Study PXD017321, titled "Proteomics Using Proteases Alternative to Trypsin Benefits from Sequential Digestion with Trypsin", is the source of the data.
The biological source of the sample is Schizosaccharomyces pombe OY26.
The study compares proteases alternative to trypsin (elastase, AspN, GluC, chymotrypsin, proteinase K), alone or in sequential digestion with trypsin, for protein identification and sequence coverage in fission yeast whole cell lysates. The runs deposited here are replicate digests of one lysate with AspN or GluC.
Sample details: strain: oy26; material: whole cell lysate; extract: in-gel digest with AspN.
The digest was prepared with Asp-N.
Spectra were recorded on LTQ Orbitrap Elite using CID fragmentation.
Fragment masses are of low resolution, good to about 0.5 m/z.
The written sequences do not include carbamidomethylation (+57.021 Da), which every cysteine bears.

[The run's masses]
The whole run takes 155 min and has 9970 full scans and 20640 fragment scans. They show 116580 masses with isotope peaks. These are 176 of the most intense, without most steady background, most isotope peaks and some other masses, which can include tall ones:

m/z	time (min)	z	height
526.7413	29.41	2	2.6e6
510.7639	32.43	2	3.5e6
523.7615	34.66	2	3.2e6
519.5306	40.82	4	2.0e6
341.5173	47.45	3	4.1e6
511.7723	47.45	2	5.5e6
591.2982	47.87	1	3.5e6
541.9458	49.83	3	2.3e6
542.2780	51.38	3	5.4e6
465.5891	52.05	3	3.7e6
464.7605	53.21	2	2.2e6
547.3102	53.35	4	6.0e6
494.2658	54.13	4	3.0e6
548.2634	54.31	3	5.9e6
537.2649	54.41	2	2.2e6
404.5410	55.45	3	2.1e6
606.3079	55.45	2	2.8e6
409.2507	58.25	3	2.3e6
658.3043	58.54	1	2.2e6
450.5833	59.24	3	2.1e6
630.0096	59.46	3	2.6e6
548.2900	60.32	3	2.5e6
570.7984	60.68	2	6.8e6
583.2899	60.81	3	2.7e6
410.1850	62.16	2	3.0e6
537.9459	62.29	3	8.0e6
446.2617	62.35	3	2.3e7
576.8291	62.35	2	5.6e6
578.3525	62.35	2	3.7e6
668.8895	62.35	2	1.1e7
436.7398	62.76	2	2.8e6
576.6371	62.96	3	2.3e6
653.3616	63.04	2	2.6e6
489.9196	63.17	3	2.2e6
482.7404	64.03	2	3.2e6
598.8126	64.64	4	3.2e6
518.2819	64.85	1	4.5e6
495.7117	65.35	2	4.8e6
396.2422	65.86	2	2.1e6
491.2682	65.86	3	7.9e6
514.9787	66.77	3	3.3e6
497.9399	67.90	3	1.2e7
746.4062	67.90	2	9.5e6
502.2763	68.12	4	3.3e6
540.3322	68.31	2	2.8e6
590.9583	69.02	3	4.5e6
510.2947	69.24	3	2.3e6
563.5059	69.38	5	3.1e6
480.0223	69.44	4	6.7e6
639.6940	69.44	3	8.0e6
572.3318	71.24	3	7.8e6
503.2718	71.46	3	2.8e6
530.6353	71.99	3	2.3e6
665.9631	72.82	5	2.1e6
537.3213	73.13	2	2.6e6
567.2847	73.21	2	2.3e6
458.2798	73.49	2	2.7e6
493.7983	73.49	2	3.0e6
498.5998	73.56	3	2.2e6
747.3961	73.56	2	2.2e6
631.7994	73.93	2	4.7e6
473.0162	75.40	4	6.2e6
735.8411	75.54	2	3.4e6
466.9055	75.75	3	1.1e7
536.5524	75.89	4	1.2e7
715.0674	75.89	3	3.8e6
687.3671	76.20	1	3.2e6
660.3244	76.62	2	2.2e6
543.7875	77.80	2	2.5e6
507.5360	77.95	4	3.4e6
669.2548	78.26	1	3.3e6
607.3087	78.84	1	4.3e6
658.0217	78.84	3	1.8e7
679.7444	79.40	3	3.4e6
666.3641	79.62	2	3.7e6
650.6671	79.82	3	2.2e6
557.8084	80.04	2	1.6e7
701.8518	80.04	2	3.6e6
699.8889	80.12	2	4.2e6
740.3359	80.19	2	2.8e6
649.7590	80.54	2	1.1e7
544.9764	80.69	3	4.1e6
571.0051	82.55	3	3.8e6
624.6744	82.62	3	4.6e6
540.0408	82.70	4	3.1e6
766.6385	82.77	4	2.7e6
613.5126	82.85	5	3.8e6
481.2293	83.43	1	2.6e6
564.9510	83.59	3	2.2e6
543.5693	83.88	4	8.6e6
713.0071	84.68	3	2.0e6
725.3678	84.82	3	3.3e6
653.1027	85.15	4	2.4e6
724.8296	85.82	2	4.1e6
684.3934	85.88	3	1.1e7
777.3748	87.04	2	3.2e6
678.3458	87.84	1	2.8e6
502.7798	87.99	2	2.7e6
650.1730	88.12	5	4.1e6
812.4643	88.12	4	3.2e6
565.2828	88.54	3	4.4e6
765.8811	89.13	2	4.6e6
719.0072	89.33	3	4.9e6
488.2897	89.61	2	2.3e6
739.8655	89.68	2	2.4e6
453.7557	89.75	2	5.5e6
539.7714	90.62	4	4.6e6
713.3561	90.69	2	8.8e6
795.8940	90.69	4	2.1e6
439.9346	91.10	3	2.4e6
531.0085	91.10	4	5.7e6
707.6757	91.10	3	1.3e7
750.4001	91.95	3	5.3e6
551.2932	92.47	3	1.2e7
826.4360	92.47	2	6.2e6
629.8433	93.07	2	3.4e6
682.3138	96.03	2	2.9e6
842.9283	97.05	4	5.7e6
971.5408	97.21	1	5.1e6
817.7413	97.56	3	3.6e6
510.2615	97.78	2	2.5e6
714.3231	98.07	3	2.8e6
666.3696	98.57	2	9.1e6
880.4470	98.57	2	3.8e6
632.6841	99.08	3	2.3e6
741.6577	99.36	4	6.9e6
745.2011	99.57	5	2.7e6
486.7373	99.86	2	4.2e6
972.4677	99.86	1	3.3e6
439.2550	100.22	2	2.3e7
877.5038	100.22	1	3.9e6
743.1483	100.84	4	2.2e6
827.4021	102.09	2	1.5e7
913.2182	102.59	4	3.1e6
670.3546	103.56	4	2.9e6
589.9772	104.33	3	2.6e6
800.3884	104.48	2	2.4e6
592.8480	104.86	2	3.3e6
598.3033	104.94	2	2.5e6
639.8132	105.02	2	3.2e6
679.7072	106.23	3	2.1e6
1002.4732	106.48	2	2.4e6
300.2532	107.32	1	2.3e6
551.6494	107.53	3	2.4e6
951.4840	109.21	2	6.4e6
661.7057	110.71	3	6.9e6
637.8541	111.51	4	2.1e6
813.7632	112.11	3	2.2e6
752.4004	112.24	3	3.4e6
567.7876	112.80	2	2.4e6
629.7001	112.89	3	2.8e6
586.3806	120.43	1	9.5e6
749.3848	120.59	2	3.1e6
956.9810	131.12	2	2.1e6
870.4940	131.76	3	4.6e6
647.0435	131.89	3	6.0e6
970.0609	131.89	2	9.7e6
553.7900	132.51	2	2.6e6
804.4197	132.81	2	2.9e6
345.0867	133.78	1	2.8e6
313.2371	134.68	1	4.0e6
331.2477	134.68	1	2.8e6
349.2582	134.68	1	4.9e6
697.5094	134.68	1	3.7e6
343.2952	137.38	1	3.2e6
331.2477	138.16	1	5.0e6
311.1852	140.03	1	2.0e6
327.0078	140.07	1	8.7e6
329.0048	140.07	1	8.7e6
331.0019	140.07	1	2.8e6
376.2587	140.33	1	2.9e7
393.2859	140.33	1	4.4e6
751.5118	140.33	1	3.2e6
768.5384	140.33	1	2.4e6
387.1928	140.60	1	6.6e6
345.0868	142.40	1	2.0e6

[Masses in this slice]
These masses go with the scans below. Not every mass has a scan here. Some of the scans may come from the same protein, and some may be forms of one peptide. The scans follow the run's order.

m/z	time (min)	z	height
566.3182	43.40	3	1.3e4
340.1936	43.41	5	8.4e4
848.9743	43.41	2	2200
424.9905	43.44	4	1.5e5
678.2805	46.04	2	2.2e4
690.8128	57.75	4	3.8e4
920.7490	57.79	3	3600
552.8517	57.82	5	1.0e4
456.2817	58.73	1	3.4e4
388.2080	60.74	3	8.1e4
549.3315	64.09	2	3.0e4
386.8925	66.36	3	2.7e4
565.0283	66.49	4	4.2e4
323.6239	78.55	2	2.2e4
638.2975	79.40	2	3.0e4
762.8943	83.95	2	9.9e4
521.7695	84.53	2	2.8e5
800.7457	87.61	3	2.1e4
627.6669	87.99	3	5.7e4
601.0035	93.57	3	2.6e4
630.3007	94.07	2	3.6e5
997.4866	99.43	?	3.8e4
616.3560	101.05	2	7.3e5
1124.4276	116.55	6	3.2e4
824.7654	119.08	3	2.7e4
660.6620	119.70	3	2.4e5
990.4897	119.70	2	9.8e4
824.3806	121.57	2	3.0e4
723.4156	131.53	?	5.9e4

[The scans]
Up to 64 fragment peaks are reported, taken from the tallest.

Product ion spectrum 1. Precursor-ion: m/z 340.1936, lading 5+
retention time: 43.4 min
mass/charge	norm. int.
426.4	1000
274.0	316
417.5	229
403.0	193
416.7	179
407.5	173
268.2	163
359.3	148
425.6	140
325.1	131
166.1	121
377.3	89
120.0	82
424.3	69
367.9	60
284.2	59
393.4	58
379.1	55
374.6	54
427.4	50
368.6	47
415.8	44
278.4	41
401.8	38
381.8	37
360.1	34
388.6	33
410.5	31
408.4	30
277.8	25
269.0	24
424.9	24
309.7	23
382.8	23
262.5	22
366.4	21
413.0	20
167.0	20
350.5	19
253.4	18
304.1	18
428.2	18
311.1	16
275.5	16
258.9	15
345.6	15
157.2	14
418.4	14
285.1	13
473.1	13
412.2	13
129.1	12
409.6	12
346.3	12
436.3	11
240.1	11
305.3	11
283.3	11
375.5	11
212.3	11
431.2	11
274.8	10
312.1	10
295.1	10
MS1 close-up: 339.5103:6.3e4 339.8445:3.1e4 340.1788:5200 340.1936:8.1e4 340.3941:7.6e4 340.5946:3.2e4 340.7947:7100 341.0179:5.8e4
Fragment assignments:
y2 +HK	284.2
y7 2+	425.6
b8 2+	424.3
y6 2+ or b11 3+	377.3
imm. F	120.0
Top candidate: AIHVKGQLPNAHFHK
How sure: 0.99
Other possibilities: -
Protein: Large ribosomal subunit protein eL13 (rpl13, O74175)

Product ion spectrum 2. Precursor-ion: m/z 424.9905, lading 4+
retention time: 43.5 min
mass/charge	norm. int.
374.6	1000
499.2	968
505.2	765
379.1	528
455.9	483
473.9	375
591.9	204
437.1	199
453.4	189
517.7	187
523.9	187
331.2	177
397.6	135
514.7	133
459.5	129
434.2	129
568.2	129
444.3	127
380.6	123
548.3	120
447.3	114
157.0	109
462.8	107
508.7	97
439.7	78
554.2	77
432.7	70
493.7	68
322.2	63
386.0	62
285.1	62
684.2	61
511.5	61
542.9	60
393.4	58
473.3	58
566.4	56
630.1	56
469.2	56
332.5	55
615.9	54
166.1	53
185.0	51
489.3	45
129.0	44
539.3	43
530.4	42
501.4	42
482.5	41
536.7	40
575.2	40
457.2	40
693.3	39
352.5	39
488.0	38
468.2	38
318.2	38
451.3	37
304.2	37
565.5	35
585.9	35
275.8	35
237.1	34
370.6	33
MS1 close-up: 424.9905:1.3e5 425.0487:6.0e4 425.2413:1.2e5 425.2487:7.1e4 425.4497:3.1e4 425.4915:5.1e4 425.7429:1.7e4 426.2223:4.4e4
Fragment assignments:
y4	568.2
y12 3+	459.5
y13 3+ +H	505.2
b2 +AI	185.0
b3 +H	322.2
b14 3+	517.7
a2	157.0
Top candidate: AIHVKGQLPNAHFHK
How sure: 0.99
Other possibilities: -
Protein: Large ribosomal subunit protein eL13 (rpl13, O74175)

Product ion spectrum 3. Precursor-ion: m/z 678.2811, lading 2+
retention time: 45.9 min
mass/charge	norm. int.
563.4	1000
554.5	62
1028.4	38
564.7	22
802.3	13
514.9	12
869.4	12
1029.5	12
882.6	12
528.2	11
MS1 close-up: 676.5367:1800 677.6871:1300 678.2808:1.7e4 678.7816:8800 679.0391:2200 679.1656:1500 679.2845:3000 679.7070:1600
Fragment assignments:
y5	528.2
y9	1028.4
y10 2+ +P	563.4
y9 isotope	1029.5
Top candidate: DDPPENCTAVTH
How sure: 0.90
Other possibilities: -
Protein: Probable electron transfer flavoprotein-ubiquinone oxidoreductase, mitochondrial (SPAC20G8.04c, P87111)

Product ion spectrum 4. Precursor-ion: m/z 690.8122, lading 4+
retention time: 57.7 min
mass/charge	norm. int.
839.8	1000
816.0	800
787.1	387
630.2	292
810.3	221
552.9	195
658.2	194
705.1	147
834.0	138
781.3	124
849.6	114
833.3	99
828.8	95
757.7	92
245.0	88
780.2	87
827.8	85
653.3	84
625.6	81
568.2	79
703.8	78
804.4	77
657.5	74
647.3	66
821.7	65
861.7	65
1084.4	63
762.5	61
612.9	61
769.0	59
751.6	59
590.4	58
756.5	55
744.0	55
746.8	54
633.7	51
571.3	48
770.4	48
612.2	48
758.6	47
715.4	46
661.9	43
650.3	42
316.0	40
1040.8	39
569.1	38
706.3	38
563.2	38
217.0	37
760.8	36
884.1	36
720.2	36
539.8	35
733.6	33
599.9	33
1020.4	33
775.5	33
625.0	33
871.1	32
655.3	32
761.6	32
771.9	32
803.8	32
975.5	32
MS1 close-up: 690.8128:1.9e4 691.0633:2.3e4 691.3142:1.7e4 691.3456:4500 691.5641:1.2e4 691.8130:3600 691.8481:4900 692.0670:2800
Fragment assignments:
y4	568.2
y5 +H	705.1
y6 +V	804.4
y12 2+	760.8
y18 3+	757.7
y19 3+ +S	787.1
y20 3+ +S	816.0
y21 3+ +A	839.8
b2 +DE	245.0
b3 +A	316.0
b6 +SSY	653.3
b21 3+	827.8
a2	217.0
y13 2+ or a8	810.3
y4 isotope	569.1
Top candidate: DEASSYGKRFVINSQNCVHCKTC
How sure: 0.99
Other possibilities: -
Protein: Probable electron transfer flavoprotein-ubiquinone oxidoreductase, mitochondrial (SPAC20G8.04c, P87111)

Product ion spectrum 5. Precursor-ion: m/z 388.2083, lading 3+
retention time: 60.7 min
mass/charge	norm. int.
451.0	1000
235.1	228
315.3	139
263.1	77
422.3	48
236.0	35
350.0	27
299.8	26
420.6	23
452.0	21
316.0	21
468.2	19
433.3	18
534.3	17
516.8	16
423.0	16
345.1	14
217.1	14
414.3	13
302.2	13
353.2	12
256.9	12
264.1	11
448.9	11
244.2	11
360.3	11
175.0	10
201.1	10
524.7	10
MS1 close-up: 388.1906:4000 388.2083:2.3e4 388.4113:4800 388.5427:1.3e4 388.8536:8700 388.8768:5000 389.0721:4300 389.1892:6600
Fragment assignments:
y6 2+	315.3
y8 2+ +VD	422.3
y9 2+ +G	451.0
y10 3+ +F	350.0
b2 +DF	263.1
a2	235.1
Top candidate: DFGVDSKGLPK
How sure: 0.99
Other possibilities: -
Protein: Probable electron transfer flavoprotein-ubiquinone oxidoreductase, mitochondrial (SPAC20G8.04c, P87111)

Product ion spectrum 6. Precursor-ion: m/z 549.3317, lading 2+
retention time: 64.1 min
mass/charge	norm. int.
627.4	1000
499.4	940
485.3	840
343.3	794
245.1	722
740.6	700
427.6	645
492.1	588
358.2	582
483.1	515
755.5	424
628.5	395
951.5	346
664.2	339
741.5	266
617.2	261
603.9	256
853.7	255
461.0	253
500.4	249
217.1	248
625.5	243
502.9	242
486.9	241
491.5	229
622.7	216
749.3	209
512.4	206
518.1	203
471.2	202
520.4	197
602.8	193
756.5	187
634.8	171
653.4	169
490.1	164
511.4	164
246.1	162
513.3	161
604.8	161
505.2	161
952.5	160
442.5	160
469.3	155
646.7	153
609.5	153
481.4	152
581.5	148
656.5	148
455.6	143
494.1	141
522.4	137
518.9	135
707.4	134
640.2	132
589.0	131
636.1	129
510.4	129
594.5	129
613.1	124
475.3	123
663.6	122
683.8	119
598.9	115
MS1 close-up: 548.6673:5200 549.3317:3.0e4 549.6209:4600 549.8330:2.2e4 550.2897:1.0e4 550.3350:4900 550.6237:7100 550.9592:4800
Fragment assignments:
y3 +PVK	343.3
y4 +V	442.5
y5 +G	499.4
y6 +K	627.4
y7 +L	740.6
y8 +L	853.7
y8 2+	427.6
y9 2+ +E	492.1
b2 +DE	245.1
b3 +L	358.2
b4 +L	471.2
b6 +KG	656.5
b7 +V	755.5
b9 +PV	951.5
a2	217.1
y5 isotope	500.4
y6 isotope	628.5
y7 isotope	741.5
b7 isotope	756.5
b9 isotope	952.5
Top candidate: DELLKGVPVK
How sure: 0.99
Other possibilities: -
Protein: Myosin regulatory light chain cdc4 (cdc4, Q09196)

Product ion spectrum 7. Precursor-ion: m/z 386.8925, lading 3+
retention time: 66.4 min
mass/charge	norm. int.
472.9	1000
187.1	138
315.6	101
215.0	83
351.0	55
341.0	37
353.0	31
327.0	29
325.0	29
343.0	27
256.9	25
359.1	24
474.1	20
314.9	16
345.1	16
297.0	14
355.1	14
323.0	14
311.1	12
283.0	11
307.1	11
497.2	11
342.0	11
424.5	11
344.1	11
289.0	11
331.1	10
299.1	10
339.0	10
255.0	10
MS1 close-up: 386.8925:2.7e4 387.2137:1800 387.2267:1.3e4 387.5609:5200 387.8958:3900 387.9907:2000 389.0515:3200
Fragment assignments:
y9 2+	472.9
y9 3+	315.6
b2 +DV	215.0
b4-H2O	351.0
a2	187.1
Top candidate: DVPGGKRAVLF
How sure: 0.80
Other possibilities: -
Protein: Prohibitin-1 (phb1, Q9P7H3), if the peptide is right

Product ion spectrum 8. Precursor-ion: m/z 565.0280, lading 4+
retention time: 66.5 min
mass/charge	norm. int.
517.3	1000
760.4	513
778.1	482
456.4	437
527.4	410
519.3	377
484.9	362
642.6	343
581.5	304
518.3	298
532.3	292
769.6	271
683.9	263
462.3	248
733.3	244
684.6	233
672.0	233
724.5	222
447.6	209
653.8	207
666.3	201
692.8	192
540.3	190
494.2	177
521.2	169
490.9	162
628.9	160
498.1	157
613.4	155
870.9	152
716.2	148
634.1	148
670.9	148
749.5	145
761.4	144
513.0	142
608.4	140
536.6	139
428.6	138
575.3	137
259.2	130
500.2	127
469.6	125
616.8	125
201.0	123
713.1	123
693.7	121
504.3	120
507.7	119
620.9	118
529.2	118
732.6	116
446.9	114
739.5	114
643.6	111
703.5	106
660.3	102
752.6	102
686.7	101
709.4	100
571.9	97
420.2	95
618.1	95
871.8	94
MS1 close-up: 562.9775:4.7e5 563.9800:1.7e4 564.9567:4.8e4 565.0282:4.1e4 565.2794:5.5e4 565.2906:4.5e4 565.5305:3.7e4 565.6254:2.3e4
Fragment assignments:
y3 +MRN	420.2
y4 +P	517.3
y5 +W	703.5
y6 +G	760.4
b11 2+	642.6
b12 2+ +T	692.8
b13 2+ +L	749.5
b14 2+ +G	778.1
b14 3+	519.3
b15 2+ +W	870.9
y4 isotope	518.3
y6 isotope	761.4
Top candidate: DENFRKGEVAHTLGWPMRN
How sure: 0.99
Other possibilities: -
Protein: Probable electron transfer flavoprotein-ubiquinone oxidoreductase, mitochondrial (SPAC20G8.04c, P87111)

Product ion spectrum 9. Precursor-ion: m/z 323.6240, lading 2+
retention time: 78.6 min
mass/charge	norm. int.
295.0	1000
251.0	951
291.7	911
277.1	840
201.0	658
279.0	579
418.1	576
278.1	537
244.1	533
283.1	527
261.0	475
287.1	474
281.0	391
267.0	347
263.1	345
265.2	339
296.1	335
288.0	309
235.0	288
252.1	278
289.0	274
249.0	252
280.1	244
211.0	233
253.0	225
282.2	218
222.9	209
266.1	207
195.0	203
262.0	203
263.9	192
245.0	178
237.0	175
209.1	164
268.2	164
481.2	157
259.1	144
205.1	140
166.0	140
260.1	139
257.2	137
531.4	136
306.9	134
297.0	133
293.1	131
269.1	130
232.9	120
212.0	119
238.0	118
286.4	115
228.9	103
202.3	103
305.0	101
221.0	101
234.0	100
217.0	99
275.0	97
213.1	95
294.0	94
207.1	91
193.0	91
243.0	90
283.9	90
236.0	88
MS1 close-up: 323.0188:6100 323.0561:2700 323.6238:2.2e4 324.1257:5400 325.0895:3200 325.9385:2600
Fragment assignments: none
Top candidate: unassigned

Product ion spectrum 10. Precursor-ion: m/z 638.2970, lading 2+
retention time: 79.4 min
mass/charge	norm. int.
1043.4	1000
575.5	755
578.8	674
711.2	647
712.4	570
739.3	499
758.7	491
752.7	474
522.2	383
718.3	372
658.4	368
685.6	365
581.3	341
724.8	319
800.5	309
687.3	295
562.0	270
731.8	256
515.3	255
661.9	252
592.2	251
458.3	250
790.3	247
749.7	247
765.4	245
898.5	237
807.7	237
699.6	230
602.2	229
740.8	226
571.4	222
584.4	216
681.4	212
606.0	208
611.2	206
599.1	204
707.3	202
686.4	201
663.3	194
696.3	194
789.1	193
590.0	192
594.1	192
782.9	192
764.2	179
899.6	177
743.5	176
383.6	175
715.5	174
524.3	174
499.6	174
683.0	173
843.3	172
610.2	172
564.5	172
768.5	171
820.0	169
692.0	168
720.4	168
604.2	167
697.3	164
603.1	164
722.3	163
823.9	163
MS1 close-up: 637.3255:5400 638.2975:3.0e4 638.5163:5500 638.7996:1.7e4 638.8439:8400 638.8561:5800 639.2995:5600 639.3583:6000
Fragment assignments:
y7	765.4
b6	658.4
b8 +NA	843.3
b10 +AE	1043.4
Top candidate: DLPNAM(ox)NAAEIT
How sure: 0.90
Other possibilities: -
Protein: ADP-ribosylation factor 1 (arf1, P36579)

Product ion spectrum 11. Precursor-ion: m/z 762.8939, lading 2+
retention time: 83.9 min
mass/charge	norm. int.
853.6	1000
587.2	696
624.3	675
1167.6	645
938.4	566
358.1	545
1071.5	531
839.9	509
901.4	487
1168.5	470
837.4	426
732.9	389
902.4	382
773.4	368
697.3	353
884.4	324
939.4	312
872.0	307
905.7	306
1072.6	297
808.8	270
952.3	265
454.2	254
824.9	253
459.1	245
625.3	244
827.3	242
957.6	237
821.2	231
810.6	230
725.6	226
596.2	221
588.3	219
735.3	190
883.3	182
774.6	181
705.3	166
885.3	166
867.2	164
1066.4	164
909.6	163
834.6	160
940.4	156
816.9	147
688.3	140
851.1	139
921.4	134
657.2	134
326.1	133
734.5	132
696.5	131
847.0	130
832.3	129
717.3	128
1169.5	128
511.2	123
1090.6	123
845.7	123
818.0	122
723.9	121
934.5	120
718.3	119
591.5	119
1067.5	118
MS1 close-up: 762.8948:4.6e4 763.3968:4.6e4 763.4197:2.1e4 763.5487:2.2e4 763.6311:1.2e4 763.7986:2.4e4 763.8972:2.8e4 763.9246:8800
Fragment assignments:
y4	358.1
y5 +T	459.1
y6 +K	587.2
y7 +W	773.4
y8 +Q	901.4
y10 +GI	1071.5
y13 2+ +PLQ	705.3
b3 +DPL	326.1
b4 +Q	454.2
b5 +G	511.2
b6 +I	624.3
b8 +QW	938.4
b9 +K	1066.4
b10 +T	1167.6
b7-NH3	735.3
b8-NH3	921.4
a6	596.2
y6 isotope	588.3
b6 isotope	625.3
y7 isotope	774.6
b8 isotope	939.4
b9 isotope	1067.5
y10 isotope	1072.6
b10 isotope	1168.5
Top candidate: DPLQGIQWKTPQGG
How sure: 0.99
Other possibilities: -
Protein: Probable electron transfer flavoprotein-ubiquinone oxidoreductase, mitochondrial (SPAC20G8.04c, P87111)

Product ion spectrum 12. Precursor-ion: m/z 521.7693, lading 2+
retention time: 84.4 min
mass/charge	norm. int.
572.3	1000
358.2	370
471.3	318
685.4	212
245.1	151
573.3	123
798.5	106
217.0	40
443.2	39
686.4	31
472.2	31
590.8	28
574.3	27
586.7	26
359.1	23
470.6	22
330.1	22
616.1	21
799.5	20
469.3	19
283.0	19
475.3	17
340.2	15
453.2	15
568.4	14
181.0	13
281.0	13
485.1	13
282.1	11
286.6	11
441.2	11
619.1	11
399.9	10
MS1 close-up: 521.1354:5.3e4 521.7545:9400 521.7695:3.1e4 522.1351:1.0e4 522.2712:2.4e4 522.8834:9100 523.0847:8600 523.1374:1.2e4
Fragment assignments:
y3 +NWR	475.3
y4 +P	572.3
y5 +L	685.4
y6 +L	798.5
b2 +DE	245.1
b3 +L	358.2
b4 +L	471.3
a2	217.0
a3	330.1
a4	443.2
b3 isotope	359.1
b4 isotope	472.2
y4 isotope	573.3
y5 isotope	686.4
y6 isotope	799.5
Top candidate: DELLPNWR
How sure: 0.99
Other possibilities: -
Protein: Probable electron transfer flavoprotein-ubiquinone oxidoreductase, mitochondrial (SPAC20G8.04c, P87111)

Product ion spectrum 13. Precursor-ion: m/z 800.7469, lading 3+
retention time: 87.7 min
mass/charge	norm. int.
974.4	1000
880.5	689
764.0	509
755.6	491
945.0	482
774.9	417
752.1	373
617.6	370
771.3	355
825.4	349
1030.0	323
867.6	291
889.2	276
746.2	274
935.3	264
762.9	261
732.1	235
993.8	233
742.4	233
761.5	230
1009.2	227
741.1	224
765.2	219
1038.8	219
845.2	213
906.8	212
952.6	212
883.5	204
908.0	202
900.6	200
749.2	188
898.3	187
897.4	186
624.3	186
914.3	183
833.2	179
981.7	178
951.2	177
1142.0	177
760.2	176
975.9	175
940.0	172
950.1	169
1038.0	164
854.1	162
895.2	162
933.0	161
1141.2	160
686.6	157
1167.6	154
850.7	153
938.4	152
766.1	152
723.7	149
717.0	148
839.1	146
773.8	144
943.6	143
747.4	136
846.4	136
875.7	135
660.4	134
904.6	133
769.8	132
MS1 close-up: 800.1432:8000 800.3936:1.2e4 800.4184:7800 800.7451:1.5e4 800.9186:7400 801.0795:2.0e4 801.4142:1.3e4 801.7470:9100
Compared with scan 11, the neutral mass is about 875.45 Da heavier. Recurring here: that scan's b6, b8 and b10.
Fragment assignments:
y12 2+	617.6
y14 2+ +KT	732.1
y15 2+ +W	825.4
y16 2+ +Q	889.2
y18 2+ +GI	974.4
y19 2+ +Q	1038.0
b6	624.3
b8 +QW	938.4
b10 +KT	1167.6
b18 2+	952.6
b21 2+ +YTL	1141.2
Top candidate: DPLQGIQWKTPQGGDGPKYTLT
How sure: 0.90
Other possibilities: -
Protein: Probable electron transfer flavoprotein-ubiquinone oxidoreductase, mitochondrial (SPAC20G8.04c, P87111)

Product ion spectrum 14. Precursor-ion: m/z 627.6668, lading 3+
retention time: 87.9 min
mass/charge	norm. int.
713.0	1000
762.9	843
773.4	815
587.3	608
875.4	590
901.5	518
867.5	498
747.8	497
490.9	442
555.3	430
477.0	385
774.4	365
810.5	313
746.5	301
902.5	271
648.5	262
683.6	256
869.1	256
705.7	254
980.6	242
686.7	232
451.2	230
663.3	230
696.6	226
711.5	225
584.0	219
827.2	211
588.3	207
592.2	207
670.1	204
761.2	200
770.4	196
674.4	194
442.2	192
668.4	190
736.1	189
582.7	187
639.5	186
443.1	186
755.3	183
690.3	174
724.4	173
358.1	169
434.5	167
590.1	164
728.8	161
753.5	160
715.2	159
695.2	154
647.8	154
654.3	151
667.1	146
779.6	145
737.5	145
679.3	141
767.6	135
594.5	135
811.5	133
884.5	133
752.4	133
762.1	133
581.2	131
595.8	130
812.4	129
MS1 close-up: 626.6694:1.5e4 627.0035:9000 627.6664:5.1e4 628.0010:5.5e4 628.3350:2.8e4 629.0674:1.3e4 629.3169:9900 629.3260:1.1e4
Against scan 11, this peptide measures about 356.21 Da heavier. Recurring here: that scan's y4, y6, y7 and y8. Moved by the same mass: that scan's b4 to 810.5 (b7 here), b5 to 867.5 (b8 here), b6 to 980.6 (b9 here).
Fragment assignments:
y4	358.1
y6 +KT	587.3
y7 +W	773.4
y8 +Q	901.5
y8 2+	451.2
y14 2+	762.9
y15 2+ +K	827.2
b7	810.5
b8 +G	867.5
b8 2+	434.5
b9 +I	980.6
b9 2+	490.9
b10 2+ +Q	555.3
b15 2+	875.4
y5-NH3 or y8-H2O 2+	442.2
b11 2+ or y12-H2O 2+	647.8
y6 isotope	588.3
y7 isotope	774.4
b7 isotope	811.5
y8 isotope	902.5
Top candidate: DIKDPLQGIQWKTPQGG
How sure: 0.99
Other possibilities: -
Protein: Probable electron transfer flavoprotein-ubiquinone oxidoreductase, mitochondrial (SPAC20G8.04c, P87111)

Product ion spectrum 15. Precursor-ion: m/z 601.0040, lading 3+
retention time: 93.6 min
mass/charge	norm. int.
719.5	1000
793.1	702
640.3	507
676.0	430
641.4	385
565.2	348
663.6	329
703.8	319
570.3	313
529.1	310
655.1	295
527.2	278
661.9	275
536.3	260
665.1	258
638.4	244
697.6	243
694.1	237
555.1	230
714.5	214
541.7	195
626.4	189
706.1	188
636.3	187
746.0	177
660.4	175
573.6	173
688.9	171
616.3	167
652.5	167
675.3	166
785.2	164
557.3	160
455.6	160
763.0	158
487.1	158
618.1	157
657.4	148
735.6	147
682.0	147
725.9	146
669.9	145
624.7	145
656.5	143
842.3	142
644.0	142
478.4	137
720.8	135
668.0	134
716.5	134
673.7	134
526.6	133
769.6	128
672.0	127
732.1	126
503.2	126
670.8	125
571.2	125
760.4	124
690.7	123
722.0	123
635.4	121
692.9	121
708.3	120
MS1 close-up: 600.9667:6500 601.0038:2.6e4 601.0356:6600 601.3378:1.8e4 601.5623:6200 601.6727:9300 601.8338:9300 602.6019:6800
Fragment assignments:
y5	570.3
y12 2+	640.3
y13 2+ +A	676.0
y14 2+ +S	719.5
y15 2+ +F	793.1
y15 3+	529.1
b6	635.4
b12 2+	616.3
b13 2+ +P	665.1
y7 or b15-H2O 2+	769.6
y5 isotope	571.2
Top candidate: DTFSALGQLVKAPQVAR
How sure: 0.99
Other possibilities: -
Protein: Spliceosome-associated protein 49 (sap49, O14102)

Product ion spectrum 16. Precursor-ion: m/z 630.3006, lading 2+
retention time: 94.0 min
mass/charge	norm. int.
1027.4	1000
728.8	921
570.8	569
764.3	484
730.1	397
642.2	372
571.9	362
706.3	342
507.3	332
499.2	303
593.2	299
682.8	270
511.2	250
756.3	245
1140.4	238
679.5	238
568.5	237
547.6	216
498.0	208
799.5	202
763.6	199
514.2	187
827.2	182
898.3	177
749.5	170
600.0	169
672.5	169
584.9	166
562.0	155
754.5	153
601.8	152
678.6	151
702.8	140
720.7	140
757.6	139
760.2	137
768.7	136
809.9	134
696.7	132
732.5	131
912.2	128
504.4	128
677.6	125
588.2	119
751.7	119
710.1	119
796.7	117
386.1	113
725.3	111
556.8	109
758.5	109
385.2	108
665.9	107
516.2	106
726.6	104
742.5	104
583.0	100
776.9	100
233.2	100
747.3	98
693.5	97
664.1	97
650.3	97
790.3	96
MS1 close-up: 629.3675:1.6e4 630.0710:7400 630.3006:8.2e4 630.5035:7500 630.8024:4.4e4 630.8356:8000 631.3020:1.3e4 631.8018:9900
Relative to scan 10, this peptide measures about 15.99 Da lighter. Shifted by that mass: that scan's b6 to 642.2, b8 to 827.2, b10 to 1027.4.
Fragment assignments:
y2 +IT	233.2
b5	511.2
b6 +M	642.2
b7 +N	756.3
b8 +A	827.2
b9 +A	898.3
b10 +E	1027.4
b11 +I	1140.4
Top candidate: DLPNAMNAAEIT
How sure: 0.99
Other possibilities: -
Protein: ADP-ribosylation factor 1 (arf1, P36579)

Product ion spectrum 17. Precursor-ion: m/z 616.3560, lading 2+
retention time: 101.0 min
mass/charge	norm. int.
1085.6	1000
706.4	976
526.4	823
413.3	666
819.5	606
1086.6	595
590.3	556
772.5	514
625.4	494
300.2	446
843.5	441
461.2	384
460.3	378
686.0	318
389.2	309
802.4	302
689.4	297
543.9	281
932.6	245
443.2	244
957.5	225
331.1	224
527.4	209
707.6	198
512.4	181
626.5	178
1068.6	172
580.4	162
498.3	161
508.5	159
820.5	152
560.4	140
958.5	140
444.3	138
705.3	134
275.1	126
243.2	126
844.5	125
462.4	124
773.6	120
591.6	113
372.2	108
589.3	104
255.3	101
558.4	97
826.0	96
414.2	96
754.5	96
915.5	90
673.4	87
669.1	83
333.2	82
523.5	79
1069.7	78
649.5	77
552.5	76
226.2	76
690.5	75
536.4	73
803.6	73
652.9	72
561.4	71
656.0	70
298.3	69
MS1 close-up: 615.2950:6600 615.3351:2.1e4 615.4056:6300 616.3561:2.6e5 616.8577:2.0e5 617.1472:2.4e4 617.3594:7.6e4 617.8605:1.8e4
Fragment assignments:
y2 +KQ	275.1
y3 +N	389.2
y4 +A	460.3
y6 +VF	706.4
y7 +L	819.5
y8 +L	932.6
y9 2+ +L	523.5
b3 +DAL	300.2
b4 +L	413.3
b5 +L	526.4
b6 +V	625.4
b7 +F	772.5
b8 +A	843.5
b9 +N	957.5
b10 +K	1085.6
y3-NH3	372.2
y4-NH3	443.2
y6-NH3	689.4
y8-NH3	915.5
b7-H2O	754.5
b10-NH3	1068.6
a5	498.3
b4 isotope	414.2
b5 isotope	527.4
b6 isotope	626.5
y6-NH3 isotope	690.5
y6 isotope	707.6
b7 isotope	773.6
y7 isotope	820.5
b8 isotope	844.5
b9 isotope	958.5
b10-NH3 isotope	1069.7
b10 isotope	1086.6
Top candidate: DALLLVFANKQ
How sure: 0.99
Other possibilities: -
Protein: ADP-ribosylation factor 1 (arf1, P36579)

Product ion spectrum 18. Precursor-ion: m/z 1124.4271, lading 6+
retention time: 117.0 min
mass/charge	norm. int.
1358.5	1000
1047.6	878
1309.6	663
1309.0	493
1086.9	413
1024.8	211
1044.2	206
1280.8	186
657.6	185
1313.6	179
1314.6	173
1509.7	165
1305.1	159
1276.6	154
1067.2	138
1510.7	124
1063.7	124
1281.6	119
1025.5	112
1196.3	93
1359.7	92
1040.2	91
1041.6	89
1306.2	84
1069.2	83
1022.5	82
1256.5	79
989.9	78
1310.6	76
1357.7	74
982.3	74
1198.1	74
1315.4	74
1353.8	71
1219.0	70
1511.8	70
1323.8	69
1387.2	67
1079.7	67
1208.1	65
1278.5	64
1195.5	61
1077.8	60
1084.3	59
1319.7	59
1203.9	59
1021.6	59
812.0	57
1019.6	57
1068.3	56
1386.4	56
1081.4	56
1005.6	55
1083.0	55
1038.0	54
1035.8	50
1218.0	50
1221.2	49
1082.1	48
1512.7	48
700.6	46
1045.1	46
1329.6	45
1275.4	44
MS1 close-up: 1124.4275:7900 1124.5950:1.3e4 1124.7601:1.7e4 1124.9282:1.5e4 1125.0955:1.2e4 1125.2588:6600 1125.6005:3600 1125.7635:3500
Fragment assignments: none
Top candidate: none found

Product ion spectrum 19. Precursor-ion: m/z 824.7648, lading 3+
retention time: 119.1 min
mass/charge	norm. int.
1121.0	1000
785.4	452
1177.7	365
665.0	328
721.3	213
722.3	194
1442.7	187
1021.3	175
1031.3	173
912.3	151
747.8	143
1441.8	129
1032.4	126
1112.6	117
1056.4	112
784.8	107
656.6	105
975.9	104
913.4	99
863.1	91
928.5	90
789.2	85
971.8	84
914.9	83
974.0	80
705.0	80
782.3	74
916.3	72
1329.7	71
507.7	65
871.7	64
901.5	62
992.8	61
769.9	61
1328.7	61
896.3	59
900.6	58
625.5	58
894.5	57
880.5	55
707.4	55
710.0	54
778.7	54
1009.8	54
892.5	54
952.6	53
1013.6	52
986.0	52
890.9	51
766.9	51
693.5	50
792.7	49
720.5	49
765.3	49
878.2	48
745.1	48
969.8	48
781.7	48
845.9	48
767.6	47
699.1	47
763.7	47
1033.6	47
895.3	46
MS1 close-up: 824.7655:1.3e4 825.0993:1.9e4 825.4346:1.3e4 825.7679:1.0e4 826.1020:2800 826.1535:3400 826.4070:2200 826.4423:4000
Fragment assignments:
y10	1031.3
y18 2+	974.0
b6	625.5
b12	1328.7
b12 2+	665.0
b13 +L	1441.8
b13 2+	721.3
b14 2+ +P	769.9
b17 2+ +NAM	928.5
b20 2+ +NAA	1056.4
b21 2+ +E	1121.0
y10 isotope	1032.4
Top candidate: DALLLVFANKQDLPNAMNAAEIT
How sure: 0.90
Other possibilities: -
Protein: ADP-ribosylation factor 1 (arf1, P36579)

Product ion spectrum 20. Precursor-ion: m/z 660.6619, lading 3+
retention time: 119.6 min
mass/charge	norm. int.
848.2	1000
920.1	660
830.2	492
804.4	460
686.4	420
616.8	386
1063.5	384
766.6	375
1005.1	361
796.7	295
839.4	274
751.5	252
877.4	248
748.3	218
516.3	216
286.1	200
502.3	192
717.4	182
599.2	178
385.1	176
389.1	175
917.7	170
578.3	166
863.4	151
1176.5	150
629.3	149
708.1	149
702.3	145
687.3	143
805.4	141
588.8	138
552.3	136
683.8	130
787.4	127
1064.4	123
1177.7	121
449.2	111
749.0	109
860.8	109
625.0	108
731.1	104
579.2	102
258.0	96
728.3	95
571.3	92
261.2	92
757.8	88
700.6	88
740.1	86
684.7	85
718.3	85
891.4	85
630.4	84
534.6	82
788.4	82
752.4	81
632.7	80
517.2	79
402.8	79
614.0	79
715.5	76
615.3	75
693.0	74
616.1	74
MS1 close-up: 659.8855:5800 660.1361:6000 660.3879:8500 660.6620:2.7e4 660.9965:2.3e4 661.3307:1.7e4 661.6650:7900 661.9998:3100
Fragment assignments:
y2 +NQ	261.2
y3 +K	389.1
y4 +L	502.3
y6 +TN	717.4
y7 +S	804.4
y7 2+	402.8
y9 2+ +WL	552.3
y10 2+ +E	616.8
y12 2+ +GL	702.3
y13 2+ +E	766.6
y14 2+ +Y	848.2
b3 +DGL	286.1
b4 +Y	449.2
b5 +E	578.3
b7 +GL	748.3
b8 +E	877.4
b9 +W	1063.5
b10 +L	1176.5
b10 2+	588.8
b11 2+ +S	632.7
b13 2+ +TN	740.1
b14 2+ +L	796.7
b15 2+ +K	860.8
b16 2+ +N	917.7
y12-H2O 2+	693.0
b13-H2O 2+	731.1
a3	258.0
y7-NH3 or b14-H2O 2+	787.4
y6 isotope	718.3
y7 isotope	805.4
b9 isotope	1064.4
b10 isotope	1177.7
Top candidate: DGLYEGLEWLSTNLKNQ
How sure: 0.99
Other possibilities: -
Protein: ADP-ribosylation factor 1 (arf1, P36579)

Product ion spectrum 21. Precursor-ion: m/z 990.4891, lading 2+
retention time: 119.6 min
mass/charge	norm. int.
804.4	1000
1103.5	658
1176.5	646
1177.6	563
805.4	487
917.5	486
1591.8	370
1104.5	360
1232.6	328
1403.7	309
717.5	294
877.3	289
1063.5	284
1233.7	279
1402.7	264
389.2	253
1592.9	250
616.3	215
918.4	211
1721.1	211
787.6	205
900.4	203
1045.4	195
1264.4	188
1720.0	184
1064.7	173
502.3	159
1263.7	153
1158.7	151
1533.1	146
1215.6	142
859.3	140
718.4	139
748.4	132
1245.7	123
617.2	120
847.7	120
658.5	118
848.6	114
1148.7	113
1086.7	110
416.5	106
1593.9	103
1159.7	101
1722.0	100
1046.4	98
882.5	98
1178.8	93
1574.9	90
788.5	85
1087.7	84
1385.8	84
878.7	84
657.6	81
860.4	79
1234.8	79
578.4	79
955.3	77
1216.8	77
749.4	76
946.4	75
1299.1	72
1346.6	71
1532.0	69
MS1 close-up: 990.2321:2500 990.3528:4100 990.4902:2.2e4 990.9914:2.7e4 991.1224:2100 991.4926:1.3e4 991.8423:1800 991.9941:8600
Same neutral mass as scan 20, at another charge and at about the same time. Shared peaks include scan 20's b7, b8, b9, b10, y3, y4, y6 and y7.
Fragment assignments:
y3 +KNQ	389.2
y4 +L	502.3
y5 +N	616.3
y6 +T	717.5
y7 +S	804.4
y8 +L	917.5
y9 +W	1103.5
y10 +E	1232.6
y12 +GL	1402.7
b5	578.4
b7 +GL	748.4
b8 +E	877.3
b9 +W	1063.5
b10 +L	1176.5
b11 +S	1263.7
b14 +TNL	1591.8
b15 +K	1720.0
y8-NH3	900.4
y10-NH3	1215.6
b8-H2O	859.3
b9-H2O	1045.4
b12-H2O	1346.6
y6 isotope	718.4
b7 isotope	749.4
y7 isotope	805.4
b8-H2O isotope	860.4
y8 isotope	918.4
b9-H2O isotope	1046.4
b9 isotope	1064.7
y9 isotope	1104.5
b10 isotope	1177.6
y10-NH3 isotope	1216.8
y10 isotope	1233.7
b14 isotope	1592.9
b15 isotope	1721.1
Top candidate: DGLYEGLEWLSTNLKNQ
How sure: 0.99
Other possibilities: -
Protein: ADP-ribosylation factor 1 (arf1, P36579)

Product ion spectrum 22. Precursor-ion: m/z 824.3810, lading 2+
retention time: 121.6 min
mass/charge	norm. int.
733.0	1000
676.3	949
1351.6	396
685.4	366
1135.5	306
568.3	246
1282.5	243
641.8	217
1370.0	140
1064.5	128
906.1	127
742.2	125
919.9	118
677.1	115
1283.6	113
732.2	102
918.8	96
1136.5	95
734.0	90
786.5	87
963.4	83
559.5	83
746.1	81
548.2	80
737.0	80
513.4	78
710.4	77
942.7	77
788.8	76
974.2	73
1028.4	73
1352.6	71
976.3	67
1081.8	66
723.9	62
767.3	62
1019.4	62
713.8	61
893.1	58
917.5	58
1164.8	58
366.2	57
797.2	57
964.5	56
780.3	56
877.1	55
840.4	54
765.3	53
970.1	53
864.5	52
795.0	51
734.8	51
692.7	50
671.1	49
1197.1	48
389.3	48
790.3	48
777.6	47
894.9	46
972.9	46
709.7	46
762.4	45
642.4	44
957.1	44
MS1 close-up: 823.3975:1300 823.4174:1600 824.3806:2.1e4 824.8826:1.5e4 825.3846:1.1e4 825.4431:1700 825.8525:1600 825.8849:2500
Fragment assignments:
y3 +SLF	366.2
y4 +F	513.4
y7 +KQA	840.4
b5	548.2
b9	1064.5
b10 +A	1135.5
b10 2+	568.3
b11 +F	1282.5
b11 2+	641.8
b12 2+ +S	685.4
b7-H2O	790.3
b12-H2O	1351.6
b13-H2O 2+	733.0
b10 isotope	1136.5
b11 isotope	1283.6
Top candidate: (ac)-STDDSPYKQAFSLF
How sure: 0.99
Other possibilities: -
Protein: Myosin regulatory light chain cdc4 (cdc4, Q09196)

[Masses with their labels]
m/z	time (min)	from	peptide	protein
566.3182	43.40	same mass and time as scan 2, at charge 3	AIHVKGQLPNAHFHK	rpl13
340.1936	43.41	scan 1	AIHVKGQLPNAHFHK	rpl13
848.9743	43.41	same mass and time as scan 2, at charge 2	AIHVKGQLPNAHFHK	rpl13
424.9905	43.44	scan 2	AIHVKGQLPNAHFHK	rpl13
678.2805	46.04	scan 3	DDPPENCTAVTH	SPAC20G8.04c
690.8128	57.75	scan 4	DEASSYGKRFVINSQNCVHCKTC	SPAC20G8.04c
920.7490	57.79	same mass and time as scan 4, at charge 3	DEASSYGKRFVINSQNCVHCKTC	SPAC20G8.04c
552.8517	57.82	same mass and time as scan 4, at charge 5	DEASSYGKRFVINSQNCVHCKTC	SPAC20G8.04c
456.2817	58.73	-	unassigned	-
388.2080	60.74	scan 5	DFGVDSKGLPK	SPAC20G8.04c
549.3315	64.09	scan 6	DELLKGVPVK	cdc4
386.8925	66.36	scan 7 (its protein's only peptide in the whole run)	DVPGGKRAVLF (uncertain)	phb1, if the peptide is right (rests on one peptide)
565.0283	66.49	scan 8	DENFRKGEVAHTLGWPMRN	SPAC20G8.04c
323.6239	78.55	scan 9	unassigned	-
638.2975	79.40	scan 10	DLPNAM(ox)NAAEIT	arf1
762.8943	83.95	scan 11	DPLQGIQWKTPQGG	SPAC20G8.04c
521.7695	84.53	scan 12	DELLPNWR	SPAC20G8.04c
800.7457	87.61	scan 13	DPLQGIQWKTPQGGDGPKYTLT	SPAC20G8.04c
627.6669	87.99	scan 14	DIKDPLQGIQWKTPQGG	SPAC20G8.04c
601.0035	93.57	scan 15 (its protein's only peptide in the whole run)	DTFSALGQLVKAPQVAR	sap49 (rests on one peptide)
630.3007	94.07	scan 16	DLPNAMNAAEIT	arf1
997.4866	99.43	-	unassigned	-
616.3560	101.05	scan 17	DALLLVFANKQ	arf1
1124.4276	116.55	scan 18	unassigned	-
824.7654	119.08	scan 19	DALLLVFANKQDLPNAMNAAEIT	arf1
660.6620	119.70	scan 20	DGLYEGLEWLSTNLKNQ	arf1
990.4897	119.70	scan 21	DGLYEGLEWLSTNLKNQ	arf1
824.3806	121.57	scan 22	(ac)-STDDSPYKQAFSLF	cdc4
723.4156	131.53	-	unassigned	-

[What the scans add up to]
- Scans 3, 4, 5, 8, 11, 12, 13 and 14: 8 peptides of Probable electron transfer flavoprotein-ubiquinone oxidoreductase, mitochondrial (SPAC20G8.04c, P87111). These scans cover residues 147-166, 238-248, 303-321 and 585-632 of its 632 residues.
- Scans 6 and 22: 2 peptides of Myosin regulatory light chain cdc4 (cdc4, Q09196). These scans cover residues 2-15 and 116-125 of its 141 residues.
- Scans 10, 16, 17, 19, 20 and 21: 4 peptides of ADP-ribosylation factor 1 (arf1, P36579). These scans cover residues 118-140 and 164-180 of its 180 residues.